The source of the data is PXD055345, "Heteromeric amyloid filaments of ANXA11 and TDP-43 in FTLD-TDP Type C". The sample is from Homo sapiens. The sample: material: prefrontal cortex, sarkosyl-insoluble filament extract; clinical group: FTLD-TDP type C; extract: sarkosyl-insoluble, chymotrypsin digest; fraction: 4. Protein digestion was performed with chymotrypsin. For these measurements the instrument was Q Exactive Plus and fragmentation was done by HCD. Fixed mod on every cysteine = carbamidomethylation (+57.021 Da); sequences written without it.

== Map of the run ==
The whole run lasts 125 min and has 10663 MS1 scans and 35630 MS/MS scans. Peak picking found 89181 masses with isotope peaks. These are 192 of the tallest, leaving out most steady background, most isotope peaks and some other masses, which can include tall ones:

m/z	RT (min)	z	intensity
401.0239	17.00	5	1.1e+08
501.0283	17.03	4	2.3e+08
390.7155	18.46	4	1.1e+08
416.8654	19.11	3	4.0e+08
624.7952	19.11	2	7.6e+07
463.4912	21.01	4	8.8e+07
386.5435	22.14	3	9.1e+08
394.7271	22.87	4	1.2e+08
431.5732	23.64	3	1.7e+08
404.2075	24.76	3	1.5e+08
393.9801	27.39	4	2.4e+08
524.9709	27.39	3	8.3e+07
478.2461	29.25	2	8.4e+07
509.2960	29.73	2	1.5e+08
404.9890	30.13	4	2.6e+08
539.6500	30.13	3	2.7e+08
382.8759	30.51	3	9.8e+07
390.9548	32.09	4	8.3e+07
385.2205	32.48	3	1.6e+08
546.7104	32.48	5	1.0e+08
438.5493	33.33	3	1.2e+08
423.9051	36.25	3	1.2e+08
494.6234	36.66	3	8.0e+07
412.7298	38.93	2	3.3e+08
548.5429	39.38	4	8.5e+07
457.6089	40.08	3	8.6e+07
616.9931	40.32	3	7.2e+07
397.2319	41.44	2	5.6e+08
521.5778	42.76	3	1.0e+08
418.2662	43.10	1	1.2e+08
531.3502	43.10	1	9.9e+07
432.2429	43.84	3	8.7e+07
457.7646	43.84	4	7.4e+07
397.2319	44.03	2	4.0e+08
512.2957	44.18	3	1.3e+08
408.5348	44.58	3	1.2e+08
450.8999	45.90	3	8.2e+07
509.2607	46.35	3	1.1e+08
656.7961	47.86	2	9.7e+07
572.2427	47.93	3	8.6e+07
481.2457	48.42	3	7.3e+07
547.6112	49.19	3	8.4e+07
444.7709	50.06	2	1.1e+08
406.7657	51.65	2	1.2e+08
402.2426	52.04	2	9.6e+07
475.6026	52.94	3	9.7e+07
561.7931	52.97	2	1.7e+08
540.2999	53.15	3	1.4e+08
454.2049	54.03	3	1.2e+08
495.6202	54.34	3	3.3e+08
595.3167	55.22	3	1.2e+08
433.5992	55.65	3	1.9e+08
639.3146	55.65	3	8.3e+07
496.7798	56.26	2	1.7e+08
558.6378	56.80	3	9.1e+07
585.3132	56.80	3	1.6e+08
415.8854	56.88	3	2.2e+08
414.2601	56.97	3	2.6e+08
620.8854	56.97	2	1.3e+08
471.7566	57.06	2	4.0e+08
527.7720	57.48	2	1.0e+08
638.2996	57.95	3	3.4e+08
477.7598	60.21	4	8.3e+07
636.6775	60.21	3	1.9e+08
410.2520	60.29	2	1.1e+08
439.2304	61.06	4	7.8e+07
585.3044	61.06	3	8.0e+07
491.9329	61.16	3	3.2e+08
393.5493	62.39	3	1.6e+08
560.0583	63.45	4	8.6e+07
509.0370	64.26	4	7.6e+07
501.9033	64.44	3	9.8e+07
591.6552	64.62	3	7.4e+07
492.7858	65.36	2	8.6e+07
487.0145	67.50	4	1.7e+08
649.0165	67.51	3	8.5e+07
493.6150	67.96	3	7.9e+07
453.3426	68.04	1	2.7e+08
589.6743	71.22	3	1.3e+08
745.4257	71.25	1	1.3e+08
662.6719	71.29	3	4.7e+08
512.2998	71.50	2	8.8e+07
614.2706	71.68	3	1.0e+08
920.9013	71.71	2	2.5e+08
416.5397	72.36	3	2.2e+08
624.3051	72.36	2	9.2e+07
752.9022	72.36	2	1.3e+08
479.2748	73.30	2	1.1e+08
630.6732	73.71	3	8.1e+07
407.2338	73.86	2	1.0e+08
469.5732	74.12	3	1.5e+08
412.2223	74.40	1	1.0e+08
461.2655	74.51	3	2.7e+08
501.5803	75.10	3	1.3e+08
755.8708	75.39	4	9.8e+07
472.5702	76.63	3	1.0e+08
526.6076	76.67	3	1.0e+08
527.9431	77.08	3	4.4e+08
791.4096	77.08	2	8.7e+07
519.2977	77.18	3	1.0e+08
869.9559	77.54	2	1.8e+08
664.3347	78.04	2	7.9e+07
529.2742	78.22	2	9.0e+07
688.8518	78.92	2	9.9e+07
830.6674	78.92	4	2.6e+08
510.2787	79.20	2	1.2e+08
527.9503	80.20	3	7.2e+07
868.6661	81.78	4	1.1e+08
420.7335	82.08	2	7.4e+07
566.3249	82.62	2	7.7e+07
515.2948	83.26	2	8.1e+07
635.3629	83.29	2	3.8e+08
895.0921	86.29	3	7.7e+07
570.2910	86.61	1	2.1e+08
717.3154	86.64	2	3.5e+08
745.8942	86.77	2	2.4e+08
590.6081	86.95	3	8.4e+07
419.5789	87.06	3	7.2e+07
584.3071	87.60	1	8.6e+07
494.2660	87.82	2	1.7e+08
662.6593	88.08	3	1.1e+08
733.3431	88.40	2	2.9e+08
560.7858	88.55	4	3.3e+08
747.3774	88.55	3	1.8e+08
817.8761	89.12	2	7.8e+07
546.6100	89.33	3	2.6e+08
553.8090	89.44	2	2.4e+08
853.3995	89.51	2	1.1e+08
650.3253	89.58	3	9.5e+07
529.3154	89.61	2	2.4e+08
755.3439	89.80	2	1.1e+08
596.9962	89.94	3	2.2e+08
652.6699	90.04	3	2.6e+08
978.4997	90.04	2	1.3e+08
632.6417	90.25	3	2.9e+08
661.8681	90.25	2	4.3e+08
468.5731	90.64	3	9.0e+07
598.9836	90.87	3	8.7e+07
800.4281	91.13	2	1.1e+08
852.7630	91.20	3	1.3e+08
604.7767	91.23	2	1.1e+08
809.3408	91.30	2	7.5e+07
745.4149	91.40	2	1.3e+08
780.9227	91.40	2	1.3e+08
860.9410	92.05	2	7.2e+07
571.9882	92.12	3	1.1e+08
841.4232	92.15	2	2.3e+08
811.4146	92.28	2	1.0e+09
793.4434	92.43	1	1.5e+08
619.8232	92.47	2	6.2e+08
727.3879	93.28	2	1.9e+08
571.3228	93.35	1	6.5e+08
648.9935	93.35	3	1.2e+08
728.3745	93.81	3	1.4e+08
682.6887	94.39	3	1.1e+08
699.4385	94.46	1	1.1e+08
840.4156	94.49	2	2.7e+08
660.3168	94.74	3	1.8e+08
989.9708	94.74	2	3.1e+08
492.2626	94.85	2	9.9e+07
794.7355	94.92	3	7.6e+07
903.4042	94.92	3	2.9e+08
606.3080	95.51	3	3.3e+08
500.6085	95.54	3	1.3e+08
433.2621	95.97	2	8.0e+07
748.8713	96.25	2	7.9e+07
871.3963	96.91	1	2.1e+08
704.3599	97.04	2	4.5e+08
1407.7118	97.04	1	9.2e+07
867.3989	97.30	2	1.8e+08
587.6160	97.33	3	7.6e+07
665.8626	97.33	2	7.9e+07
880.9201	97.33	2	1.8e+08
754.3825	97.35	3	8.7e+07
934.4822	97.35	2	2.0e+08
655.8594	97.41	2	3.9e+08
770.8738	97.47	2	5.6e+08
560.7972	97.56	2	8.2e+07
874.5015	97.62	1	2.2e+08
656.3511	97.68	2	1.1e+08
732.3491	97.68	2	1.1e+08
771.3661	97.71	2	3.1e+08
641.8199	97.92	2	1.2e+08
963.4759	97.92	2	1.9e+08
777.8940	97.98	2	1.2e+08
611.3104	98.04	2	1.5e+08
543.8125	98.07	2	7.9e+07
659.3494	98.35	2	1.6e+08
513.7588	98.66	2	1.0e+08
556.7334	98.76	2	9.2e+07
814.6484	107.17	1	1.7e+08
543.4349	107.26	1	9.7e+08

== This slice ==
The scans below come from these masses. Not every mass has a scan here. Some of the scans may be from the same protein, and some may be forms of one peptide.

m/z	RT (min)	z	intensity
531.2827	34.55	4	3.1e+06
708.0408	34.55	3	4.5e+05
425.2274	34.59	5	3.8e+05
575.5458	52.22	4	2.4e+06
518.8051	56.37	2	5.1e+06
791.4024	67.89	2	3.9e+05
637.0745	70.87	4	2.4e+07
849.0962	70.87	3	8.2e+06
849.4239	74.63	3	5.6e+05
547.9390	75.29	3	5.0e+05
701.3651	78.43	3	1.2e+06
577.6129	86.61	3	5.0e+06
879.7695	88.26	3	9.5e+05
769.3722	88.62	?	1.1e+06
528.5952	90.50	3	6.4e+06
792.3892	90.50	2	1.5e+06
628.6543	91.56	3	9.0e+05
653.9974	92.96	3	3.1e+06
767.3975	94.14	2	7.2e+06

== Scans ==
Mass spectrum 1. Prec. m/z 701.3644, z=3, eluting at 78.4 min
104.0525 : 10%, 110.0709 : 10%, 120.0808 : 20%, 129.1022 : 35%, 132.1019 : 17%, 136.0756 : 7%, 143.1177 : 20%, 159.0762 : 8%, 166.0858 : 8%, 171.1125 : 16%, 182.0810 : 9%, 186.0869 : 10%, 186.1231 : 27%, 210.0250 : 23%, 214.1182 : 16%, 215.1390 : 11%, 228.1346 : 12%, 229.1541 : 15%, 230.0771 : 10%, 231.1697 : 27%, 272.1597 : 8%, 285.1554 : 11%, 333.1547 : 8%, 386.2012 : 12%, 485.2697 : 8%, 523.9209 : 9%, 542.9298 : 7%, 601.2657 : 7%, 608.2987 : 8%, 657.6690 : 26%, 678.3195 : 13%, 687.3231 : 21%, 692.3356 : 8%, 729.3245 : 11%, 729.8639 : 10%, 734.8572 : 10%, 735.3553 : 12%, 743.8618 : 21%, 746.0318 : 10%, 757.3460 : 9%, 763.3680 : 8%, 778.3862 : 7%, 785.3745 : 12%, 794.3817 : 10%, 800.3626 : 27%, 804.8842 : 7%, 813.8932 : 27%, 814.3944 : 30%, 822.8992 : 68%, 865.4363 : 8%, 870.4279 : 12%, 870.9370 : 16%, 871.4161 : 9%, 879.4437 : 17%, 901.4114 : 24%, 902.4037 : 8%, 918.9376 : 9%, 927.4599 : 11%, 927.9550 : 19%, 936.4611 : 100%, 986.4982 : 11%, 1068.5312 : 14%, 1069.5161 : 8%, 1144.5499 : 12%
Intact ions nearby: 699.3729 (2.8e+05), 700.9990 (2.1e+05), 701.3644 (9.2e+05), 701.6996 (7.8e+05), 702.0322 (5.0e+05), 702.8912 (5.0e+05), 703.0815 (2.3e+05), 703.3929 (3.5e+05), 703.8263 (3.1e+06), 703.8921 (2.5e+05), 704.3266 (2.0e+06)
Marked peaks: [(132.1019, "y1"), (231.1697, "y2"), (230.0771, "b2"), (601.2657, "b5"), (729.3245, "b6"), (800.3626, "b7"), (901.4114, "b8"), (687.3231, "b13²⁺"), (743.8618, "b14²⁺"), (794.3817, "b15²⁺"), (822.8992, "b16²⁺"), (879.4437, "b17²⁺"), (936.4611, "b18²⁺"), (678.3195, "b13-H2O²⁺"), (734.8572, "b14-H2O²⁺"), (735.3553, "b14-NH3²⁺"), (813.8932, "b16-H2O²⁺"), (814.3944, "b16-NH3²⁺"), (870.4279, "b17-H2O²⁺"), (870.9370, "b17-NH3²⁺"), (927.4599, "b18-H2O²⁺"), (927.9550, "b18-NH3²⁺"), (143.1177, "internal GL-CO"), (159.0762, "internal GT"), (171.1125, "internal GL"), (186.1231, "internal NV-CO"), (214.1182, "internal NV"), (215.1390, "internal TI"), (228.1346, "internal LN"), (272.1597, "internal GTI"), (285.1554, "internal GLN"), (386.2012, "internal TGLN")]
Sequence: NDSQRQATKDAGTITGLNVL
Probability: 99%
Alternatives: -
Protein: Heat shock-related 70 kDa protein 2 (HSPA2, P54652)

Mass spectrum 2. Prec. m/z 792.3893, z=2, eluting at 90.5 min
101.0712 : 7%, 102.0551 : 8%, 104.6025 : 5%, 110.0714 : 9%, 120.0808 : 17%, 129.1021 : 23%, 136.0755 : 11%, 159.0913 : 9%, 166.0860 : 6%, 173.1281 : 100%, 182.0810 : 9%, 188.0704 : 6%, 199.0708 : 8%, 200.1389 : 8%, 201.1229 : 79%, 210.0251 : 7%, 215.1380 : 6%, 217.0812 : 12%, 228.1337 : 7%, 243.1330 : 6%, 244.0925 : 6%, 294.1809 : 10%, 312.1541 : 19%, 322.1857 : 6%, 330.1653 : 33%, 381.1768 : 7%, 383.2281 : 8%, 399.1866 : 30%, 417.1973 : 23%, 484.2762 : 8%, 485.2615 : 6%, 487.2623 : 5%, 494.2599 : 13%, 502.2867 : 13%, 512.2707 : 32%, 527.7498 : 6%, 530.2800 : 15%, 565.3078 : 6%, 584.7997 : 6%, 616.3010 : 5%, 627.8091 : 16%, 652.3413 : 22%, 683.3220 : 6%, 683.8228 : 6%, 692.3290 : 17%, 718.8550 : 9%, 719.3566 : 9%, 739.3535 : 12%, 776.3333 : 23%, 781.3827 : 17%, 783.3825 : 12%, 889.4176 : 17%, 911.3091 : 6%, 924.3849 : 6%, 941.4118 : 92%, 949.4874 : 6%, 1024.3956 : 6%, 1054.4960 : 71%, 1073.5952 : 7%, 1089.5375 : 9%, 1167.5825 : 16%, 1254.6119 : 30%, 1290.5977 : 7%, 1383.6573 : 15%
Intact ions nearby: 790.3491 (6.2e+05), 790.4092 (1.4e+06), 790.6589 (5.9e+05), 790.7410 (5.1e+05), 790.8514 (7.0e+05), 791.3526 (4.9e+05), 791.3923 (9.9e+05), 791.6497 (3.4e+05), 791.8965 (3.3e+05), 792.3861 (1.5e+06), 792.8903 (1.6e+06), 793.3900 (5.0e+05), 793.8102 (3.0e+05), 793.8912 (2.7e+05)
Marked peaks: [(166.0860, "y1"), (294.1809, "y2"), (565.3078, "y4"), (652.3413, "y5"), (781.3827, "y6"), (941.4118, "y7"), (1054.4960, "y8"), (527.7498, "y8²⁺"), (1167.5825, "y9"), (1254.6119, "y10"), (627.8091, "y10²⁺"), (1383.6573, "y11"), (692.3290, "y11²⁺"), (201.1229, "b2"), (330.1653, "b3"), (417.1973, "b4"), (530.2800, "b5"), (1290.5977, "b11"), (924.3849, "y7-NH3"), (683.3220, "y11-H2O²⁺"), (683.8228, "y11-NH3²⁺"), (312.1541, "b3-H2O"), (399.1866, "b4-H2O"), (512.2707, "b5-H2O"), (173.1281, "a2"), (502.2867, "a5"), (783.3825, "prec-H2O²⁺"), (199.0708, "internal ES-H2O"), (215.1380, "internal LE-CO"), (217.0812, "internal ES"), (243.1330, "internal LE"), (487.2623, "internal SRDK"), (102.0551, "imm(E)"), (120.0808, "imm(F)")]
Sequence: SLESLICESRDKF
Probability: 99%
Alternatives: -
Protein: Unconventional myosin-VI (MYO6, Q9UM54)

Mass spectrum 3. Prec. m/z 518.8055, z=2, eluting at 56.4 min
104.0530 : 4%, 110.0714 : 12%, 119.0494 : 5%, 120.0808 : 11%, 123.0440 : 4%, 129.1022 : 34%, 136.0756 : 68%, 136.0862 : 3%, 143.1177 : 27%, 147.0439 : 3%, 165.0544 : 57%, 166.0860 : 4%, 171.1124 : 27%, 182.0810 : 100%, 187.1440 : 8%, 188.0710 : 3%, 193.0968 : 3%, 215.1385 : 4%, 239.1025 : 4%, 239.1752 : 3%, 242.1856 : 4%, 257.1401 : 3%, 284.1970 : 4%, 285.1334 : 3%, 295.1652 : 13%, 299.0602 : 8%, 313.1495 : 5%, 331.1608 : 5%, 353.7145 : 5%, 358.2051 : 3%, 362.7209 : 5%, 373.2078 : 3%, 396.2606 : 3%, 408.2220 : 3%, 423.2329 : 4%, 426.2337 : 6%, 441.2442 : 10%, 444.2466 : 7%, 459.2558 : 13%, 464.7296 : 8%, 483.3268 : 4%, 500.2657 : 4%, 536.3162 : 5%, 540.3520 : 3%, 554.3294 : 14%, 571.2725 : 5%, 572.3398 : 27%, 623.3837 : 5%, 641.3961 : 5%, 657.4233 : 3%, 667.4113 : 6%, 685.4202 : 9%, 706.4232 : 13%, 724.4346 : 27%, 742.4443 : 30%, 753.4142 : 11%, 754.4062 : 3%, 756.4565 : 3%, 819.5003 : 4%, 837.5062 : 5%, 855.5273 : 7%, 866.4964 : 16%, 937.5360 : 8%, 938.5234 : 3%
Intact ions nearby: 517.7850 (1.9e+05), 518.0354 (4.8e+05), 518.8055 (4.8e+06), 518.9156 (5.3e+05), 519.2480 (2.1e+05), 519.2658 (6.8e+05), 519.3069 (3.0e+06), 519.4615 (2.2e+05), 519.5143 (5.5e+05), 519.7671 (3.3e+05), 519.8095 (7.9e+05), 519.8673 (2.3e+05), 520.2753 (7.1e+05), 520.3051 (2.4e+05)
Marked peaks: [(182.0810, "y1"), (295.1652, "y2"), (753.4142, "y7"), (866.4964, "y8"), (937.5360, "y9"), (171.1124, "b2"), (284.1970, "b3"), (483.3268, "b5"), (540.3520, "b6"), (641.3961, "b7"), (742.4443, "b8"), (855.5273, "b9"), (623.3837, "b7-H2O"), (724.4346, "b8-H2O"), (362.7209, "b8-H2O²⁺"), (143.1177, "a2"), (187.1440, "internal TL-CO"), (215.1385, "internal TL"), (242.1856, "internal IK"), (331.1608, "internal AGTT"), (358.2051, "internal KAGT"), (373.2078, "internal GTTL"), (136.0756, "imm(Y)")]
Sequence: VAIKAGTTLY
Probability: 99%
Alternatives: -
Protein: Transmembrane protein 41B (TMEM41B, Q5BJD5)

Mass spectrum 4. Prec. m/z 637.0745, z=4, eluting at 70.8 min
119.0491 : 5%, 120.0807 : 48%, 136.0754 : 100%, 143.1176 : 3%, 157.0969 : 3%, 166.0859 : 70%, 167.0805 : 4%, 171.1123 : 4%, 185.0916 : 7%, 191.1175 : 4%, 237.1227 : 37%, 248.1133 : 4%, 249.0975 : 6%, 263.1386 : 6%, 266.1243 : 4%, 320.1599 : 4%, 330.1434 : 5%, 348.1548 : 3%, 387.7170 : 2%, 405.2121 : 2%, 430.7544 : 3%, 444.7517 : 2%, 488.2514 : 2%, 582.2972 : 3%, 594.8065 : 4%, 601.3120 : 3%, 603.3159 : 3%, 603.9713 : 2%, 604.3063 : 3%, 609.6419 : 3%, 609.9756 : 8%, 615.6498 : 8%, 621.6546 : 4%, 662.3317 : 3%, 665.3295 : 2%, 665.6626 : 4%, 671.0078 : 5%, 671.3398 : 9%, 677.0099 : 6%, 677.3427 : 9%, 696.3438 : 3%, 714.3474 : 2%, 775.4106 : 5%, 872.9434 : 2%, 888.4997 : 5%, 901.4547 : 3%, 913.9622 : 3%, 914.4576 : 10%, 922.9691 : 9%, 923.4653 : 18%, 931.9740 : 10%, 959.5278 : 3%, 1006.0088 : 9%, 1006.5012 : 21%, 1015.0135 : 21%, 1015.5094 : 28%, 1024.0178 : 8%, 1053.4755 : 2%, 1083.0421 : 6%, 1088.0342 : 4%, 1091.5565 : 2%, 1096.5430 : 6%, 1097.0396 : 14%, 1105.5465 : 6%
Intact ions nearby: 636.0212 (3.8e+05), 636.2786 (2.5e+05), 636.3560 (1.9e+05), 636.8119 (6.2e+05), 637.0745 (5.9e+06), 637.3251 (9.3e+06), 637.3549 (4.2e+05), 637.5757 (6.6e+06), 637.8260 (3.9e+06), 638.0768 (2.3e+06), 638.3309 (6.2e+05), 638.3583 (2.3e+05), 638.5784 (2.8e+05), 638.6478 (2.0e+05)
Marked peaks: [(166.0859, "y1"), (237.1227, "y2"), (266.1243, "b2"), (603.3159, "b11²⁺"), (931.9740, "b17²⁺"), (621.6546, "b17³⁺"), (1024.0178, "b19²⁺"), (1105.5465, "b20²⁺"), (665.3295, "y6-H2O"), (248.1133, "b2-H2O"), (249.0975, "b2-NH3"), (775.4106, "b7-NH3"), (387.7170, "b7-H2O²⁺"), (888.4997, "b8-NH3"), (444.7517, "b8-NH3²⁺"), (959.5278, "b9-NH3"), (594.8065, "b11-NH3²⁺"), (872.9434, "b16-NH3²⁺"), (922.9691, "b17-H2O²⁺"), (923.4653, "b17-NH3²⁺"), (1015.0135, "b19-H2O²⁺"), (1015.5094, "b19-NH3²⁺"), (1096.5430, "b20-H2O²⁺"), (1097.0396, "b20-NH3²⁺"), (143.1176, "internal VA-CO"), (157.0969, "internal PS-CO"), (167.0805, "internal PS-H2O"), (171.1123, "internal VA"), (185.0916, "internal PS"), (263.1386, "internal YV"), (330.1434, "internal PSY-H2O"), (348.1548, "internal PSY"), (120.0807, "imm(F)"), (136.0754, "imm(Y)")]
Sequence: QHGKVEIIANDQGNRTTPSYVAF
Probability: 90%
Alternatives: -
Protein: Heat shock-related 70 kDa protein 2 (HSPA2, P54652) (or a close relative)

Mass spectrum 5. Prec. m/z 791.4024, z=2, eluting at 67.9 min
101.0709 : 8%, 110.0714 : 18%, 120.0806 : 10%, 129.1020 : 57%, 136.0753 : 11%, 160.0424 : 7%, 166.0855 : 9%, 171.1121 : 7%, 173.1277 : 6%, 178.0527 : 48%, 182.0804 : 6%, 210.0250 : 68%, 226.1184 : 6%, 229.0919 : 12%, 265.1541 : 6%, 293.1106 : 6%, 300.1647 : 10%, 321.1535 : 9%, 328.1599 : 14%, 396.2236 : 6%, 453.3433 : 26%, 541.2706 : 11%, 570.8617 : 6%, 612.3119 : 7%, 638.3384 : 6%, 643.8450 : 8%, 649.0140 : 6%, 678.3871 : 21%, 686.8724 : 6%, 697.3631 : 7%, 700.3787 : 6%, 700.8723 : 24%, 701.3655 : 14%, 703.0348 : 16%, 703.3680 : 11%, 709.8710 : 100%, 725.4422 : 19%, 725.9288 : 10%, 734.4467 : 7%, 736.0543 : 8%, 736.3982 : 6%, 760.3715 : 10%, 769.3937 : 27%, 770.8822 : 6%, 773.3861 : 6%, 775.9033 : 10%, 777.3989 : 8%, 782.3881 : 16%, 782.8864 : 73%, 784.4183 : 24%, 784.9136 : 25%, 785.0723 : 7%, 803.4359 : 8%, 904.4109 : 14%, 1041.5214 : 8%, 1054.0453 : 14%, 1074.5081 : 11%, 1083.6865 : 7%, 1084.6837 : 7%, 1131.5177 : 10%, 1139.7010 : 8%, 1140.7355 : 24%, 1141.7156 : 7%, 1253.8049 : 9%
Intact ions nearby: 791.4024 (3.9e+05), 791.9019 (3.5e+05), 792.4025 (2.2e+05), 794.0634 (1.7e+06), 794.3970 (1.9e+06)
Marked peaks: [(182.0804, "y1"), (678.3871, "y6"), (1041.5214, "y9"), (541.2706, "b5"), (612.3119, "b6"), (904.4109, "b8"), (1074.5081, "b10"), (700.8723, "b13²⁺"), (321.1535, "y2-NH3"), (782.3881, "prec-H2O²⁺"), (782.8864, "prec-NH3²⁺"), (136.0753, "imm(Y)")]
Sequence: RGTPEAYEGLGIRY
Probability: 90%
Alternatives: -
Protein: Dual specificity protein phosphatase 26 (DUSP26, Q9BV47)

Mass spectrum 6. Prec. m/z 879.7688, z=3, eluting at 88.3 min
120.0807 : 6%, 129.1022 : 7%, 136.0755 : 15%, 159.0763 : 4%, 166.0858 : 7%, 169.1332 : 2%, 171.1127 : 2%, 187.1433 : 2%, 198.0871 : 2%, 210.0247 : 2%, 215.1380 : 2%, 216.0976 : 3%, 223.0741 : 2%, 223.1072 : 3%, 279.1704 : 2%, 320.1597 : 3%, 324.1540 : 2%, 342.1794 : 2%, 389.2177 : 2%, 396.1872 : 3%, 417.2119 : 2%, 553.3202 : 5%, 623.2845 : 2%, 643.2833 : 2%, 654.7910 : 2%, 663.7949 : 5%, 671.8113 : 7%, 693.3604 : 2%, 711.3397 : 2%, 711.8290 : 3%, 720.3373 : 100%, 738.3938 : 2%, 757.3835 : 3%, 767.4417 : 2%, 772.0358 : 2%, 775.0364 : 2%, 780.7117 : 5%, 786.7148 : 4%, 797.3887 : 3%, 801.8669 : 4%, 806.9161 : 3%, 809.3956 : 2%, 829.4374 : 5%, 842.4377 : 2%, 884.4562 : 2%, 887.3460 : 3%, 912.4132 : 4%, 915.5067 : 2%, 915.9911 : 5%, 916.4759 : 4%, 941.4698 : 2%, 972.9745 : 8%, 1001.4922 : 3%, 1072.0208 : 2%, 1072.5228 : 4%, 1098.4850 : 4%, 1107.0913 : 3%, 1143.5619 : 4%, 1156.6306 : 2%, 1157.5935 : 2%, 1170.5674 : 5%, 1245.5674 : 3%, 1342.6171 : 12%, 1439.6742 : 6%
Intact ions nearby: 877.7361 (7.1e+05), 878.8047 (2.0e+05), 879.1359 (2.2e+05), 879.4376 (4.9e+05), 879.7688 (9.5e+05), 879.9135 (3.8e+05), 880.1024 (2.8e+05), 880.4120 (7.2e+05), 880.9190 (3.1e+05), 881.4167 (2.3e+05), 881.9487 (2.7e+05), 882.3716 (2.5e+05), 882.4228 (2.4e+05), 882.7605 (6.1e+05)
Marked peaks: [(166.0858, "y1"), (279.1704, "y2"), (829.4374, "b7"), (1001.4922, "b9"), (1072.5228, "b10"), (1143.5619, "b11"), (693.3604, "b13²⁺"), (757.3835, "b14²⁺"), (806.9161, "b15²⁺"), (842.4377, "b16²⁺"), (972.9745, "b18²⁺"), (1072.0208, "b20²⁺"), (809.3956, "y15-H2O²⁺"), (1170.5674, "b22-H2O²⁺"), (120.0807, "imm(F)")]
Sequence: TDTERLIGDAAKNQVAM(ox)NPTNTIF isolated at M+1
Probability: 85%
Alternatives: TDTERLIGDAAKNQVAM(ox)NPTN(deam)TIF (10%)
Protein: Heat shock-related 70 kDa protein 2 (HSPA2, P54652)

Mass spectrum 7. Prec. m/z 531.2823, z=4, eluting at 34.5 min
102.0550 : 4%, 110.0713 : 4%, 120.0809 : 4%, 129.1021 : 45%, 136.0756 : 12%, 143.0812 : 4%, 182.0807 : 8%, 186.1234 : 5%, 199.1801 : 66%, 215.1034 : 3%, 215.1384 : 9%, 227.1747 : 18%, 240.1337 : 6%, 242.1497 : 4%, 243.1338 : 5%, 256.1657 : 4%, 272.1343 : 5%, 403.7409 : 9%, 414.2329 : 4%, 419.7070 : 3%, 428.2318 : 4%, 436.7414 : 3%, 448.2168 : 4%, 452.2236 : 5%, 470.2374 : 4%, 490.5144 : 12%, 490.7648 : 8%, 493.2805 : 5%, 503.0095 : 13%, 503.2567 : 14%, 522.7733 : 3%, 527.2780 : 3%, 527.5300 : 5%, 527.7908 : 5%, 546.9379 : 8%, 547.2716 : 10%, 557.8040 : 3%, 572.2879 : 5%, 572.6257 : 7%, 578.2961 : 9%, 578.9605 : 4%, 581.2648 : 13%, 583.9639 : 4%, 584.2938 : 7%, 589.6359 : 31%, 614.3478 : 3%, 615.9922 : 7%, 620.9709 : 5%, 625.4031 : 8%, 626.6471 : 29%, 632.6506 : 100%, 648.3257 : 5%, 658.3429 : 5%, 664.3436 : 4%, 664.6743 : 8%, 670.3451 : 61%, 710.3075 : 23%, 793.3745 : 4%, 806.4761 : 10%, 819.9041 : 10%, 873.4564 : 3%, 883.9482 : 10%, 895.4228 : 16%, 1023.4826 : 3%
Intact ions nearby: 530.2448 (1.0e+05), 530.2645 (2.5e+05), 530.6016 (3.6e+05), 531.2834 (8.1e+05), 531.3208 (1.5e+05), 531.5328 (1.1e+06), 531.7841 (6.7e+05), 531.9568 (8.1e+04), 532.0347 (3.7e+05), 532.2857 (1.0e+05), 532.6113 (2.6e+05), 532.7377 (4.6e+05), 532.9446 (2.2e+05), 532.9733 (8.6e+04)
Marked peaks: [(182.0807, "y1"), (452.2236, "y3"), (581.2648, "y4"), (710.3075, "y5"), (419.7070, "y6²⁺"), (895.4228, "y7"), (448.2168, "y7²⁺"), (1023.4826, "y8"), (819.9041, "y13²⁺"), (546.9379, "y13³⁺"), (883.9482, "y14²⁺"), (589.6359, "y14³⁺"), (632.6506, "y15³⁺"), (670.3451, "y16³⁺"), (503.0095, "y16⁴⁺"), (227.1747, "b2"), (614.3478, "b10²⁺"), (199.1801, "a2"), (186.1234, "internal GK"), (215.1384, "internal LE-CO"), (243.1338, "internal LE"), (102.0550, "imm(E)"), (136.0756, "imm(Y)"), (503.2567, "y16⁴⁺+i"), (547.2716, "y13³⁺+i")]
Sequence: LLEKSRICVQGKEERNY
Probability: 99%
Alternatives: -
Protein: Unconventional myosin-VI (MYO6, Q9UM54)

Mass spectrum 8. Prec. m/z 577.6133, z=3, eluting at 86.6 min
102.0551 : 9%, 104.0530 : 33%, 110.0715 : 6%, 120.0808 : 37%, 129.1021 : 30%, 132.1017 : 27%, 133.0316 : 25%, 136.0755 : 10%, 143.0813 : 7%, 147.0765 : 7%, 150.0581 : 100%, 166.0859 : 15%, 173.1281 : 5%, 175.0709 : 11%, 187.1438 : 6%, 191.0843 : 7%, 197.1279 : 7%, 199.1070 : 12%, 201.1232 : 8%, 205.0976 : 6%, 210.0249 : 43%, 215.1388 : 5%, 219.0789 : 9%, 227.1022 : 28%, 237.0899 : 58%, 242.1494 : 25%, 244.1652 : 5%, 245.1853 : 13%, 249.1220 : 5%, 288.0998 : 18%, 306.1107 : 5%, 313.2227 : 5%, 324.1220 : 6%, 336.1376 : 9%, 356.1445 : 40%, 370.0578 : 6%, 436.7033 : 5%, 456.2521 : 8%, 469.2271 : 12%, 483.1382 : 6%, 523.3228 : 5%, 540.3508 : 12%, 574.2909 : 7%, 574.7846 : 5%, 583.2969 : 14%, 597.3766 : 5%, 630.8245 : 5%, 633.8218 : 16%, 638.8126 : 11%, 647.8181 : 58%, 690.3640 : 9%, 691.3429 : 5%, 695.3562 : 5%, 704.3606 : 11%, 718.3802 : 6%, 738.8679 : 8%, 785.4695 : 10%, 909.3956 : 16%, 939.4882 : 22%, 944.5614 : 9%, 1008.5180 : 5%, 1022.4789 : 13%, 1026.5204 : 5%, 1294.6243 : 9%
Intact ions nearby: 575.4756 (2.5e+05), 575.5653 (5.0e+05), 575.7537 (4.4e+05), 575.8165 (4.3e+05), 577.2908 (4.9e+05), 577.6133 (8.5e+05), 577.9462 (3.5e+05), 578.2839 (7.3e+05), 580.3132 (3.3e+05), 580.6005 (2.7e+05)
Marked peaks: [(150.0581, "y1"), (237.0899, "y2"), (324.1220, "y3"), (939.4882, "b8"), (583.2969, "b10²⁺"), (1294.6243, "b11"), (647.8181, "b11²⁺"), (704.3606, "b12²⁺"), (219.0789, "y2-H2O"), (306.1107, "y3-H2O"), (574.2909, "b10-H2O²⁺"), (574.7846, "b10-NH3²⁺"), (638.8126, "b11-H2O²⁺"), (695.3562, "b12-H2O²⁺"), (738.8679, "b13-H2O²⁺"), (147.0765, "internal SS-CO"), (173.1281, "internal IS-CO"), (175.0709, "internal SS"), (199.1070, "internal PE-CO"), (201.1232, "internal IS"), (227.1022, "internal PE"), (249.1220, "internal TF"), (356.1445, "internal PEE"), (469.2271, "internal PEEI"), (102.0551, "imm(E)"), (104.0530, "imm(M)"), (120.0808, "imm(F)")]
Sequence: KGETKTFFPEEISSM
Probability: 90%
Alternatives: -
Protein: Heat shock-related 70 kDa protein 2 (HSPA2, P54652)

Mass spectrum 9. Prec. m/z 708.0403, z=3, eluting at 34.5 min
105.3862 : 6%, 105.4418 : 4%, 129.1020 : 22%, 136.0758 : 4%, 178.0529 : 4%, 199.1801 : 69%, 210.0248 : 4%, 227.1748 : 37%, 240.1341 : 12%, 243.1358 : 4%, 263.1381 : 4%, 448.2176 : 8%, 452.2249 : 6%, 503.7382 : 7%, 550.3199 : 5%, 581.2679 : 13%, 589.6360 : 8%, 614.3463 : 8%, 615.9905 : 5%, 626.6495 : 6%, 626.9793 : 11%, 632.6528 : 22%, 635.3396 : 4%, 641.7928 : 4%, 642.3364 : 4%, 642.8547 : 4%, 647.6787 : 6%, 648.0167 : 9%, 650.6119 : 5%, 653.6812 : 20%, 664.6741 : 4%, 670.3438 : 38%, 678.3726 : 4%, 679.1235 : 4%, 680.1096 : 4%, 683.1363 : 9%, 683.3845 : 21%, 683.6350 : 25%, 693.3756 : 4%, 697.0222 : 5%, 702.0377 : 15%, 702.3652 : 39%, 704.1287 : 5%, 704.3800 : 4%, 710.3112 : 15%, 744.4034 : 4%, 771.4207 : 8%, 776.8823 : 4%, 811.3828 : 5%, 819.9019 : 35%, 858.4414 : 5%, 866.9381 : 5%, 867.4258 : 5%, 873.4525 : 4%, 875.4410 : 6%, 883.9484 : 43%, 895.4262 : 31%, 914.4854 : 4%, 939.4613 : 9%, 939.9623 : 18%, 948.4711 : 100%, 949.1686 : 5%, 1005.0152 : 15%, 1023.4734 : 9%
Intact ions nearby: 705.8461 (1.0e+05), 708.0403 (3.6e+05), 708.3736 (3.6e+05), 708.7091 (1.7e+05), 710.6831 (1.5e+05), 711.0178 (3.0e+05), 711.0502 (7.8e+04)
The same neutral mass as scan 7, at another charge and at about the same time. Recurring here: scan 7's y7, y7²⁺, y8, y13²⁺, y14²⁺, y14³⁺, y15³⁺ and y16³⁺.
Marked peaks: [(452.2249, "y3"), (581.2679, "y4"), (710.3112, "y5"), (895.4262, "y7"), (448.2176, "y7²⁺"), (1023.4734, "y8"), (641.7928, "y10²⁺"), (819.9019, "y13²⁺"), (883.9484, "y14²⁺"), (589.6360, "y14³⁺"), (948.4711, "y15²⁺"), (632.6528, "y15³⁺"), (1005.0152, "y16²⁺"), (670.3438, "y16³⁺"), (227.1748, "b2"), (550.3199, "b9²⁺"), (614.3463, "b10²⁺"), (642.8547, "b11²⁺"), (771.4207, "b13²⁺"), (503.7382, "y8-NH3²⁺"), (811.3828, "y13-NH3²⁺"), (875.4410, "y14-NH3²⁺"), (939.4613, "y15-H2O²⁺"), (939.9623, "y15-NH3²⁺"), (199.1801, "a2"), (702.0377, "prec-H2O³⁺"), (702.3652, "prec-NH3³⁺"), (243.1358, "internal LE"), (136.0758, "imm(Y)")]
Sequence: LLEKSRICVQGKEERNY
Probability: 99%
Alternatives: -
Protein: Unconventional myosin-VI (MYO6, Q9UM54)

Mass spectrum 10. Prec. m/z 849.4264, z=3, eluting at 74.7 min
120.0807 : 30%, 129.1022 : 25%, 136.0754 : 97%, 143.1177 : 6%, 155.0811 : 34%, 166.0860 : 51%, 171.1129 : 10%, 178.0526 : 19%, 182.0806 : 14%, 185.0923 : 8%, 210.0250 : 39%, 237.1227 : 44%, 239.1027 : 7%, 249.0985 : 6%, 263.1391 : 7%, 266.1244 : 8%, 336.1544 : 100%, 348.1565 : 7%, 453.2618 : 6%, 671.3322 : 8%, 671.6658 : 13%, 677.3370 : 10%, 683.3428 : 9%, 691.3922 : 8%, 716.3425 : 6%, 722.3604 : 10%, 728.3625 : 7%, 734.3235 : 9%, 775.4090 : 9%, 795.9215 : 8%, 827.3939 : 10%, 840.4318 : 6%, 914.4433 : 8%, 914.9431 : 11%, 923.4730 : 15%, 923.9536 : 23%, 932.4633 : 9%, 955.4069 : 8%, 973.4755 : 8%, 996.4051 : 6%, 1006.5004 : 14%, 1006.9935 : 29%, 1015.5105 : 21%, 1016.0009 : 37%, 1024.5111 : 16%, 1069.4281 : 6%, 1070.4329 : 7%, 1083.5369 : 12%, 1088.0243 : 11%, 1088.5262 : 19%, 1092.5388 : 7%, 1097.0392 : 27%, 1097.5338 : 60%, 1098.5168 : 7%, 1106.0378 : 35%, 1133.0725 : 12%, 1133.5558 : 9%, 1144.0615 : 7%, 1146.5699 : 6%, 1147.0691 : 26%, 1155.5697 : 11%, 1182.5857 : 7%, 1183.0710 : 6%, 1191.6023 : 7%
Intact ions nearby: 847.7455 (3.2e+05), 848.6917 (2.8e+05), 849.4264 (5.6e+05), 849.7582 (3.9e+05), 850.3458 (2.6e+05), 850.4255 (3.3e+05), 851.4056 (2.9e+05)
Compared with scan 4, this peptide measures about 0.99 Da heavier. The peaks in common include that scan's b2, y1 and y2. Shifted by that mass, divided by the ion's charge: scan 4's b17²⁺ to 932.4633, b19²⁺ to 1024.5111, b20²⁺ to 1106.0378.
Marked peaks: [(166.0860, "y1"), (237.1227, "y2"), (683.3428, "y6"), (671.3322, "y12²⁺"), (266.1244, "b2"), (453.2618, "b8²⁺"), (932.4633, "b17²⁺"), (1024.5111, "b19²⁺"), (1106.0378, "b20²⁺"), (1155.5697, "b21²⁺"), (249.0985, "b2-NH3"), (775.4090, "b7-NH3"), (923.4730, "b17-H2O²⁺"), (923.9536, "b17-NH3²⁺"), (1015.5105, "b19-H2O²⁺"), (1016.0009, "b19-NH3²⁺"), (1097.0392, "b20-H2O²⁺"), (1097.5338, "b20-NH3²⁺"), (1146.5699, "b21-H2O²⁺"), (1147.0691, "b21-NH3²⁺"), (1182.5857, "b22-NH3²⁺"), (143.1177, "internal VA-CO"), (171.1129, "internal VA"), (185.0923, "internal PS"), (263.1391, "internal YV"), (348.1565, "internal PSY"), (120.0807, "imm(F)"), (136.0754, "imm(Y)")]
Sequence: QHGKVEIIANDQGN(deam)RTTPSYVAF
Probability: 55%
Alternatives: QHGKVEIIAN(deam)DQGNRTTPSYVAF (25%); QHGKVEIIANDQ(deam)GNRTTPSYVAF (5%)
Protein: Heat shock-related 70 kDa protein 2 (HSPA2, P54652) (or a close relative)

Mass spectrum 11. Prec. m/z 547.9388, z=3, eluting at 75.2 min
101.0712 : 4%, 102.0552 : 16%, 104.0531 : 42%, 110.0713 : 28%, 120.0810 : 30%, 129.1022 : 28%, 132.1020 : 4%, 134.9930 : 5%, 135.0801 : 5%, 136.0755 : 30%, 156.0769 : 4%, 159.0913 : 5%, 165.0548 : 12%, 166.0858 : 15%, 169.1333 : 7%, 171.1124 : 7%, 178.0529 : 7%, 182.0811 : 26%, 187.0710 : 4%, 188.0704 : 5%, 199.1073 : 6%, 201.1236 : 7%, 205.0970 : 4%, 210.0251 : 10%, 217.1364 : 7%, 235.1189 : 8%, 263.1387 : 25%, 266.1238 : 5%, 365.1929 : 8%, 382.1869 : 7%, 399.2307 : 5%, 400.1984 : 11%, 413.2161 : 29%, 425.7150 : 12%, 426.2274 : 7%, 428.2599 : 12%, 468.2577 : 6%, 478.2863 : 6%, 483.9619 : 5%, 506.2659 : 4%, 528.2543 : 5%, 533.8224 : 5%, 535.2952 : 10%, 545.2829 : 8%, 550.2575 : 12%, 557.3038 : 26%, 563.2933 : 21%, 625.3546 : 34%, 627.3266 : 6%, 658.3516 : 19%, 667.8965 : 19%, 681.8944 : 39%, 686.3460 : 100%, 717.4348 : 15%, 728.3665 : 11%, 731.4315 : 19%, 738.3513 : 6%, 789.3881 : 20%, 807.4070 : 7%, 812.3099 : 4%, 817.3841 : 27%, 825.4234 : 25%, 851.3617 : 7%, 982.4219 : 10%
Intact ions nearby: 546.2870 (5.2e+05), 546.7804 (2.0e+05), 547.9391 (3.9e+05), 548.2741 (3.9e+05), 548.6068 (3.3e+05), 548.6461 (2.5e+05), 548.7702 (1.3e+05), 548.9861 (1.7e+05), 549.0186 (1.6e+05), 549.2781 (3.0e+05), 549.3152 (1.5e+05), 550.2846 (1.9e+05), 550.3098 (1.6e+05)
Marked peaks: [(166.0858, "y1"), (263.1387, "y2"), (400.1984, "y3"), (528.2543, "y4"), (627.3266, "y5"), (728.3665, "y6"), (825.4234, "y7"), (413.2161, "y7²⁺"), (428.2599, "b4"), (557.3038, "b5"), (686.3460, "b6"), (817.3841, "b7"), (382.1869, "y3-H2O"), (807.4070, "y7-H2O"), (658.3516, "a6"), (789.3881, "a7"), (171.1124, "internal PT-CO"), (199.1073, "internal PT"), (201.1236, "internal TV"), (235.1189, "internal HP"), (266.1238, "internal QH"), (365.1929, "internal VQH"), (563.2933, "internal PTVQH"), (101.0712, "imm(Q)"), (102.0552, "imm(E)"), (104.0531, "imm(M)"), (110.0713, "imm(H)"), (120.0810, "imm(F)")]
Sequence: RGTLEEMPTVQHPF
Probability: 99%
Alternatives: -
Protein: Dual specificity protein phosphatase 26 (DUSP26, Q9BV47)

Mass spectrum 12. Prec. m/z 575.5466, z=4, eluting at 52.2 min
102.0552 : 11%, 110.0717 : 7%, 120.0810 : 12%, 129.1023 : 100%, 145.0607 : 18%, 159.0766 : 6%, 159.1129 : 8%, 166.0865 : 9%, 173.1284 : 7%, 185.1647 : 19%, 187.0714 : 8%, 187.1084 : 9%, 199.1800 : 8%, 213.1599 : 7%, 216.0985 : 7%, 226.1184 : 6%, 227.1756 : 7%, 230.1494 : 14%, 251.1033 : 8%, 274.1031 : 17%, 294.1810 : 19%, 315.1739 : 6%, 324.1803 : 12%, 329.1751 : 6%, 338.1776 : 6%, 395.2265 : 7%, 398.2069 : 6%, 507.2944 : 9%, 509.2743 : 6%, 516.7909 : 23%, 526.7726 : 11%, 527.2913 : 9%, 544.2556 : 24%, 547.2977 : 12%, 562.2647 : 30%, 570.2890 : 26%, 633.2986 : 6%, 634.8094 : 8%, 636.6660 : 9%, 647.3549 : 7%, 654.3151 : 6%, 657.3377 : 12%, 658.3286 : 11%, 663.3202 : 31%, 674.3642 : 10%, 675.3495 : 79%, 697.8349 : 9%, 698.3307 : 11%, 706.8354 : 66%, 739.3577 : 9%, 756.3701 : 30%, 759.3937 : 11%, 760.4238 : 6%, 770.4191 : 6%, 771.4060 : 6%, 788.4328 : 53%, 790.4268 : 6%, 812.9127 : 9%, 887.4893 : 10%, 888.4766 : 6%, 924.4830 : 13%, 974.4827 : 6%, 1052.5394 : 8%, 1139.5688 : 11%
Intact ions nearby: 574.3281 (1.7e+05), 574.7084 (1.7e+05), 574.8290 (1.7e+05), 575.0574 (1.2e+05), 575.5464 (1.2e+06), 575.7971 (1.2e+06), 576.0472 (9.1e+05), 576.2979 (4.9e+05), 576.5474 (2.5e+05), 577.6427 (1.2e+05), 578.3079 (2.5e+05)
Marked peaks: [(166.0865, "y1"), (294.1810, "y2"), (395.2265, "y3"), (509.2743, "y4"), (739.3577, "y6"), (924.4830, "y8"), (1052.5394, "y10"), (526.7726, "y10²⁺"), (1139.5688, "y11"), (570.2890, "y11²⁺"), (634.8094, "y12²⁺"), (663.3202, "y13²⁺"), (706.8354, "y14²⁺"), (756.3701, "y15²⁺"), (812.9127, "y16²⁺"), (562.2647, "b5"), (675.3495, "b6"), (338.1776, "b6²⁺"), (788.4328, "b7"), (654.3151, "y13-H2O²⁺"), (697.8349, "y14-H2O²⁺"), (544.2556, "b5-H2O"), (657.3377, "b6-H2O"), (658.3286, "b6-NH3"), (329.1751, "b6-H2O²⁺"), (770.4191, "b7-H2O"), (771.4060, "b7-NH3"), (647.3549, "a6"), (145.0607, "internal SG"), (159.0766, "internal GE-CO"), (159.1129, "internal VS-CO"), (185.1647, "internal IV-CO"), (187.0714, "internal GE"), (187.1084, "internal VS"), (199.1800, "internal II-CO"), (213.1599, "internal IV"), (216.0985, "internal SQ"), (227.1756, "internal II"), (230.1494, "internal KT"), (274.1031, "internal SGE"), (102.0552, "imm(E)"), (120.0810, "imm(F)"), (698.3307, "y14-H2O²⁺+i")]
Sequence: KMSQSIIVSGESGAGKTENTKF
Probability: 99%
Alternatives: -
Protein: Unconventional myosin-VI (MYO6, Q9UM54)

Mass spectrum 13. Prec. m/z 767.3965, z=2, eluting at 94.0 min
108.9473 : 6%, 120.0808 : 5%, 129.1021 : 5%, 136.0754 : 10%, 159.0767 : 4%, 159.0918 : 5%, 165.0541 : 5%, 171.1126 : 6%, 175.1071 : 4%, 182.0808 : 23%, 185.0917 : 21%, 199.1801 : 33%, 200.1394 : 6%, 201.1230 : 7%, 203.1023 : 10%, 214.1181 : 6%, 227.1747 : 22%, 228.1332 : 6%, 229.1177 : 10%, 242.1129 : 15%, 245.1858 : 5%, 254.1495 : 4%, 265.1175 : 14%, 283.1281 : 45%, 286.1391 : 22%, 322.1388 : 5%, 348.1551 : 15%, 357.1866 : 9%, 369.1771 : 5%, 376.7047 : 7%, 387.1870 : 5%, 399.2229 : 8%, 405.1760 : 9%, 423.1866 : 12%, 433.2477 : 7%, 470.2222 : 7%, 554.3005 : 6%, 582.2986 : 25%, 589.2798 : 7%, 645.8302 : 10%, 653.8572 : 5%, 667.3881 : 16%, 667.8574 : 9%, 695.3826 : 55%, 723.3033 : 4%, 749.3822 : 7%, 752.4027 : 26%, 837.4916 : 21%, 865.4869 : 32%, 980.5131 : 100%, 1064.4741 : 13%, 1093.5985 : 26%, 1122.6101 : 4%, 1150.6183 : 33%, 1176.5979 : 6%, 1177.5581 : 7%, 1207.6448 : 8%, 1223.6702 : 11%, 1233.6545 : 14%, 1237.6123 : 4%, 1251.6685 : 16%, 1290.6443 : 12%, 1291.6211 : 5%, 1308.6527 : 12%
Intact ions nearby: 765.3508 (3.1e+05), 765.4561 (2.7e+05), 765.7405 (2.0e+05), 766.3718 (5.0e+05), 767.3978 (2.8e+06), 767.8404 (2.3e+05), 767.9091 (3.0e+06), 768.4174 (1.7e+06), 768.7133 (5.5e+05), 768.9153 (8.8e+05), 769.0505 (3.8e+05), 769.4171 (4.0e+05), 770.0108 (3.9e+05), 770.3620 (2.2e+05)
Marked peaks: [(182.0808, "y1"), (283.1281, "y2"), (357.1866, "b3"), (582.2986, "b6"), (695.3826, "b7"), (752.4027, "b8"), (376.7047, "b8²⁺"), (865.4869, "b9"), (433.2477, "b9²⁺"), (980.5131, "b10"), (1093.5985, "b11"), (1150.6183, "b12"), (1251.6685, "b13"), (265.1175, "y2-H2O"), (423.1866, "y4-H2O"), (1233.6545, "b13-H2O"), (667.8574, "b14-H2O²⁺"), (554.3005, "a6"), (667.3881, "a7"), (837.4916, "a9"), (1223.6702, "a13"), (159.0767, "internal GT"), (171.1126, "internal IG"), (175.1071, "internal TT-CO"), (185.0917, "internal TT-H2O"), (201.1230, "internal ID-CO"), (203.1023, "internal TT"), (229.1177, "internal ID"), (286.1391, "internal GID"), (387.1870, "internal DLGT"), (399.2229, "internal IGID"), (136.0754, "imm(Y)")]
Sequence: (ac)-SARGPAIGIDLGTTY
Probability: 99%
Alternatives: -
Protein: Heat shock-related 70 kDa protein 2 (HSPA2, P54652)

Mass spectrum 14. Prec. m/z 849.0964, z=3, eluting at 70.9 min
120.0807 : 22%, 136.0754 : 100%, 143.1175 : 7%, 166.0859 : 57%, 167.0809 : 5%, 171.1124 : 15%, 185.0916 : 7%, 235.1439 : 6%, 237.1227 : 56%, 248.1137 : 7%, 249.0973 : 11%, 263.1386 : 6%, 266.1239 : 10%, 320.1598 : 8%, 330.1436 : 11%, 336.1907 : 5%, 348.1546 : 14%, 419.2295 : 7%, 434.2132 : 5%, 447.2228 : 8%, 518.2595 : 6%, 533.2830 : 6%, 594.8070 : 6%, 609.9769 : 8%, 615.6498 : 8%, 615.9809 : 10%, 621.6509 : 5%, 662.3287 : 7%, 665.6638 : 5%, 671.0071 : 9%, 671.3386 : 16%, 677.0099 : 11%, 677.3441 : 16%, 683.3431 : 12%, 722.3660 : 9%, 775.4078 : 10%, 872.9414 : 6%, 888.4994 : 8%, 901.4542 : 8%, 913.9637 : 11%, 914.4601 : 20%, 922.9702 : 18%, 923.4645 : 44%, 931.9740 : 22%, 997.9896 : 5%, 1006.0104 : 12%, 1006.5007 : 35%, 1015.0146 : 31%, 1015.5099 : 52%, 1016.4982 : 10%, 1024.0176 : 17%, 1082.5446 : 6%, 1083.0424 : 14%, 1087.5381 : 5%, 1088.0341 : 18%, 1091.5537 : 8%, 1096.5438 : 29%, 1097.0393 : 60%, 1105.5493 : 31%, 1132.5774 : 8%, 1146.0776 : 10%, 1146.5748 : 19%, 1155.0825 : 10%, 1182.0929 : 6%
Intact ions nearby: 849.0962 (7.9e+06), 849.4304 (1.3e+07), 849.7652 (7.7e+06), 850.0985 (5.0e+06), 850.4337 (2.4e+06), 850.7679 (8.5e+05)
The same neutral mass as scan 4, at another charge and at about the same time. Shared peaks include that scan's b2, b17²⁺, b19²⁺, b20²⁺, y1 and y2.
Marked peaks: [(166.0859, "y1"), (237.1227, "y2"), (336.1907, "y3"), (683.3431, "y6"), (266.1239, "b2"), (931.9740, "b17²⁺"), (1024.0176, "b19²⁺"), (1105.5493, "b20²⁺"), (1155.0825, "b21²⁺"), (248.1137, "b2-H2O"), (249.0973, "b2-NH3"), (434.2132, "b4-NH3"), (533.2830, "b5-NH3"), (662.3287, "b6-NH3"), (775.4078, "b7-NH3"), (888.4994, "b8-NH3"), (594.8070, "b11-NH3²⁺"), (872.9414, "b16-NH3²⁺"), (922.9702, "b17-H2O²⁺"), (923.4645, "b17-NH3²⁺"), (1015.0146, "b19-H2O²⁺"), (1015.5099, "b19-NH3²⁺"), (1096.5438, "b20-H2O²⁺"), (1097.0393, "b20-NH3²⁺"), (1146.0776, "b21-H2O²⁺"), (1146.5748, "b21-NH3²⁺"), (1182.0929, "b22-NH3²⁺"), (143.1175, "internal VA-CO"), (167.0809, "internal PS-H2O"), (171.1124, "internal VA"), (185.0916, "internal PS"), (235.1439, "internal YV-CO"), (263.1386, "internal YV"), (330.1436, "internal PSY-H2O"), (348.1546, "internal PSY"), (447.2228, "internal PSYV"), (518.2595, "internal PSYVA"), (120.0807, "imm(F)"), (136.0754, "imm(Y)")]
Sequence: QHGKVEIIANDQGNRTTPSYVAF
Probability: 90%
Alternatives: -
Protein: Heat shock-related 70 kDa protein 2 (HSPA2, P54652) (or a close relative)

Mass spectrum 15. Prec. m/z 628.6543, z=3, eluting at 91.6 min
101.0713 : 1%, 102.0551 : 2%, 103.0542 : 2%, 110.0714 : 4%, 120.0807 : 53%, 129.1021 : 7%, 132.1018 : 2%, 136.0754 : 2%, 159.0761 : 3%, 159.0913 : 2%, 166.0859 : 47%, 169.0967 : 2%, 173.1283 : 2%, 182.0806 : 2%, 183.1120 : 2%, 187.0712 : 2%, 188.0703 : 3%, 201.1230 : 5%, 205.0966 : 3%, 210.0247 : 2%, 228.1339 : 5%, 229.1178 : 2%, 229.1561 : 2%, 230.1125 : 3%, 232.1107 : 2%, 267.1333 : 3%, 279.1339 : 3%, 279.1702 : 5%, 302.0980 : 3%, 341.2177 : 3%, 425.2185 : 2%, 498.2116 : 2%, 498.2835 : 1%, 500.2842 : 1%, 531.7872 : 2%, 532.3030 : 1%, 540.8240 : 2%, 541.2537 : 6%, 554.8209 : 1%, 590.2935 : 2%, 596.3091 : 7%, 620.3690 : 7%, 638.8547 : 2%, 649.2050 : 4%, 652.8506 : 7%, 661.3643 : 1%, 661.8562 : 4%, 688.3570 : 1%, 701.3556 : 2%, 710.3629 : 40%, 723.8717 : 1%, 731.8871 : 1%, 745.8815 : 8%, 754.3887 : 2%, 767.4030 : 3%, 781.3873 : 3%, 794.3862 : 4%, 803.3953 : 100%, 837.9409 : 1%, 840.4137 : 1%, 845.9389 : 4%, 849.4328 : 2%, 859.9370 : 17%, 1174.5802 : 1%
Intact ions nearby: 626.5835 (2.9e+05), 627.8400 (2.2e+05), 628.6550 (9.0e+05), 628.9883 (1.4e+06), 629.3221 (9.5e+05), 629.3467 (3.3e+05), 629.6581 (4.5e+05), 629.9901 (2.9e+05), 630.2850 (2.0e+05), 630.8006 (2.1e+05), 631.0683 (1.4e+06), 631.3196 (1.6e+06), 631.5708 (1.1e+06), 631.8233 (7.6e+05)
Marked peaks: [(166.0859, "y1"), (279.1702, "y2"), (531.7872, "b9²⁺"), (596.3091, "b10²⁺"), (652.8506, "b11²⁺"), (710.3629, "b12²⁺"), (745.8815, "b13²⁺"), (803.3953, "b14²⁺"), (859.9370, "b15²⁺"), (1174.5802, "b10-NH3"), (701.3556, "b12-H2O²⁺"), (794.3862, "b14-H2O²⁺"), (159.0761, "internal N(deam)A-CO"), (173.1283, "internal SI-CO"), (183.1120, "internal SI-H2O"), (187.0712, "internal N(deam)A"), (201.1230, "internal SI"), (229.1178, "internal LN(deam)"), (302.0980, "internal N(deam)AD"), (102.0551, "imm(E)"), (120.0807, "imm(F)")]
Sequence: TSITRARFEELN(deam)ADLF
Probability: 90%
Alternatives: -
Protein: Heat shock-related 70 kDa protein 2 (HSPA2, P54652) (or a close relative)

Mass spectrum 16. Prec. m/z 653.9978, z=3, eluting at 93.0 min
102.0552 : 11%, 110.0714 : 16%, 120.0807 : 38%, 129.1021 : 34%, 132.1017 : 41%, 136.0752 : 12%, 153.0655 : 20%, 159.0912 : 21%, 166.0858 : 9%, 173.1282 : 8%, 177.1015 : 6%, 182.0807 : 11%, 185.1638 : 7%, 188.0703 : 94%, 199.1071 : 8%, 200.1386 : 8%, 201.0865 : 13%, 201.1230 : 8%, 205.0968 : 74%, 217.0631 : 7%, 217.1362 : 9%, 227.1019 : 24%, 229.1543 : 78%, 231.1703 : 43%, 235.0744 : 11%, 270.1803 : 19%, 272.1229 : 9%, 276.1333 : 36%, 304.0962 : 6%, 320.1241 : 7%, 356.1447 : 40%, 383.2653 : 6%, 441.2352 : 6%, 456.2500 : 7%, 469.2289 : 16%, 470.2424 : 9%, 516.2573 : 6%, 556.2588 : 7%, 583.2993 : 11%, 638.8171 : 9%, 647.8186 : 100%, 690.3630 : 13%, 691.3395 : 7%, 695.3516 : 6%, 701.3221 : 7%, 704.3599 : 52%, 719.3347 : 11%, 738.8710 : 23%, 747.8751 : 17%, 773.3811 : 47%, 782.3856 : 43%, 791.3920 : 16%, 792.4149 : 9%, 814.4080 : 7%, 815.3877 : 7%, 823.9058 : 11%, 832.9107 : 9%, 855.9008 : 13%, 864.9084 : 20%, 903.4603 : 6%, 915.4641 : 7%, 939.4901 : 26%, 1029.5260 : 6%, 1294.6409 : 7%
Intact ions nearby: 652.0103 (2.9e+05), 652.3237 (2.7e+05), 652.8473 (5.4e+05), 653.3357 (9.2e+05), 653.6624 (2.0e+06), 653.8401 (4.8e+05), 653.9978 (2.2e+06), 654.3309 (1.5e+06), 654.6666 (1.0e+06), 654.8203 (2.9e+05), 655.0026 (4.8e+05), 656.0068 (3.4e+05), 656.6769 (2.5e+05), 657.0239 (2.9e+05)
Marked peaks: [(132.1017, "y1"), (231.1703, "y2"), (939.4901, "b8"), (583.2993, "b10²⁺"), (1294.6409, "b11"), (647.8186, "b11²⁺"), (704.3599, "b12²⁺"), (747.8751, "b13²⁺"), (791.3920, "b14²⁺"), (864.9084, "b15²⁺"), (638.8171, "b11-H2O²⁺"), (695.3516, "b12-H2O²⁺"), (738.8710, "b13-H2O²⁺"), (782.3856, "b14-H2O²⁺"), (855.9008, "b15-H2O²⁺"), (356.1447, "internal PEE"), (469.2289, "internal PEEI"), (556.2588, "internal PEEIS"), (102.0552, "imm(E)"), (120.0807, "imm(F)")]
Sequence: KGETKTFFPEEISSM(ox)VL isolated at M+1
Probability: 99%
Alternatives: -
Protein: Heat shock-related 70 kDa protein 2 (HSPA2, P54652)

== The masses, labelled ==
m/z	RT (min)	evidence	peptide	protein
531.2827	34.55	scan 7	LLEKSRICVQGKEERNY	MYO6
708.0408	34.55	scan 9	LLEKSRICVQGKEERNY	MYO6
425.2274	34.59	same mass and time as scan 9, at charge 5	LLEKSRICVQGKEERNY	MYO6
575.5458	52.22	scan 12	KMSQSIIVSGESGAGKTENTKF	MYO6
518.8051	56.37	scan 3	VAIKAGTTLY	TMEM41B
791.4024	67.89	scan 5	RGTPEAYEGLGIRY	DUSP26
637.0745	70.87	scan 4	QHGKVEIIANDQGNRTTPSYVAF	HSPA2 (or a close relative)
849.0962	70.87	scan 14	QHGKVEIIANDQGNRTTPSYVAF	HSPA2 (or a close relative)
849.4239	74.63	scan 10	QHGKVEIIANDQGN(deam)RTTPSYVAF (site uncertain)	HSPA2 (or a close relative)
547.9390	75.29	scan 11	RGTLEEMPTVQHPF	DUSP26
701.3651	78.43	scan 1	NDSQRQATKDAGTITGLNVL	HSPA2
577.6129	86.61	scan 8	KGETKTFFPEEISSM	HSPA2
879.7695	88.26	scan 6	TDTERLIGDAAKNQVAM(ox)NPTNTIF isolated at M+1	HSPA2
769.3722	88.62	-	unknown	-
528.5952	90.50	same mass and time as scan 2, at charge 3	SLESLICESRDKF	MYO6
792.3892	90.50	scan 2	SLESLICESRDKF	MYO6
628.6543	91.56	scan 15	TSITRARFEELN(deam)ADLF	HSPA2 (or a close relative)
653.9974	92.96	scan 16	KGETKTFFPEEISSM(ox)VL isolated at M+1	HSPA2
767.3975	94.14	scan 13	(ac)-SARGPAIGIDLGTTY	HSPA2

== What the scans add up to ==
- Scans 1, 4, 6, 8, 10, 13, 14, 15 and 16: 7 peptides of Heat shock-related 70 kDa protein 2 (HSPA2, P54652). These scans cover residues 2-16, 23-69, 109-125, 152-171 and 298-313 of its 639 residues. 2 of the peptides could also come from a close relative.
- Scans 2, 7, 9 and 12: 3 peptides of Unconventional myosin-VI (MYO6, Q9UM54). These scans cover residues 142-163, 229-245 and 604-616 of its 1294 residues.
- Scans 5 and 11: 2 peptides of Dual specificity protein phosphatase 26 (DUSP26, Q9BV47). These scans cover residues 29-42 and 100-113 of its 211 residues.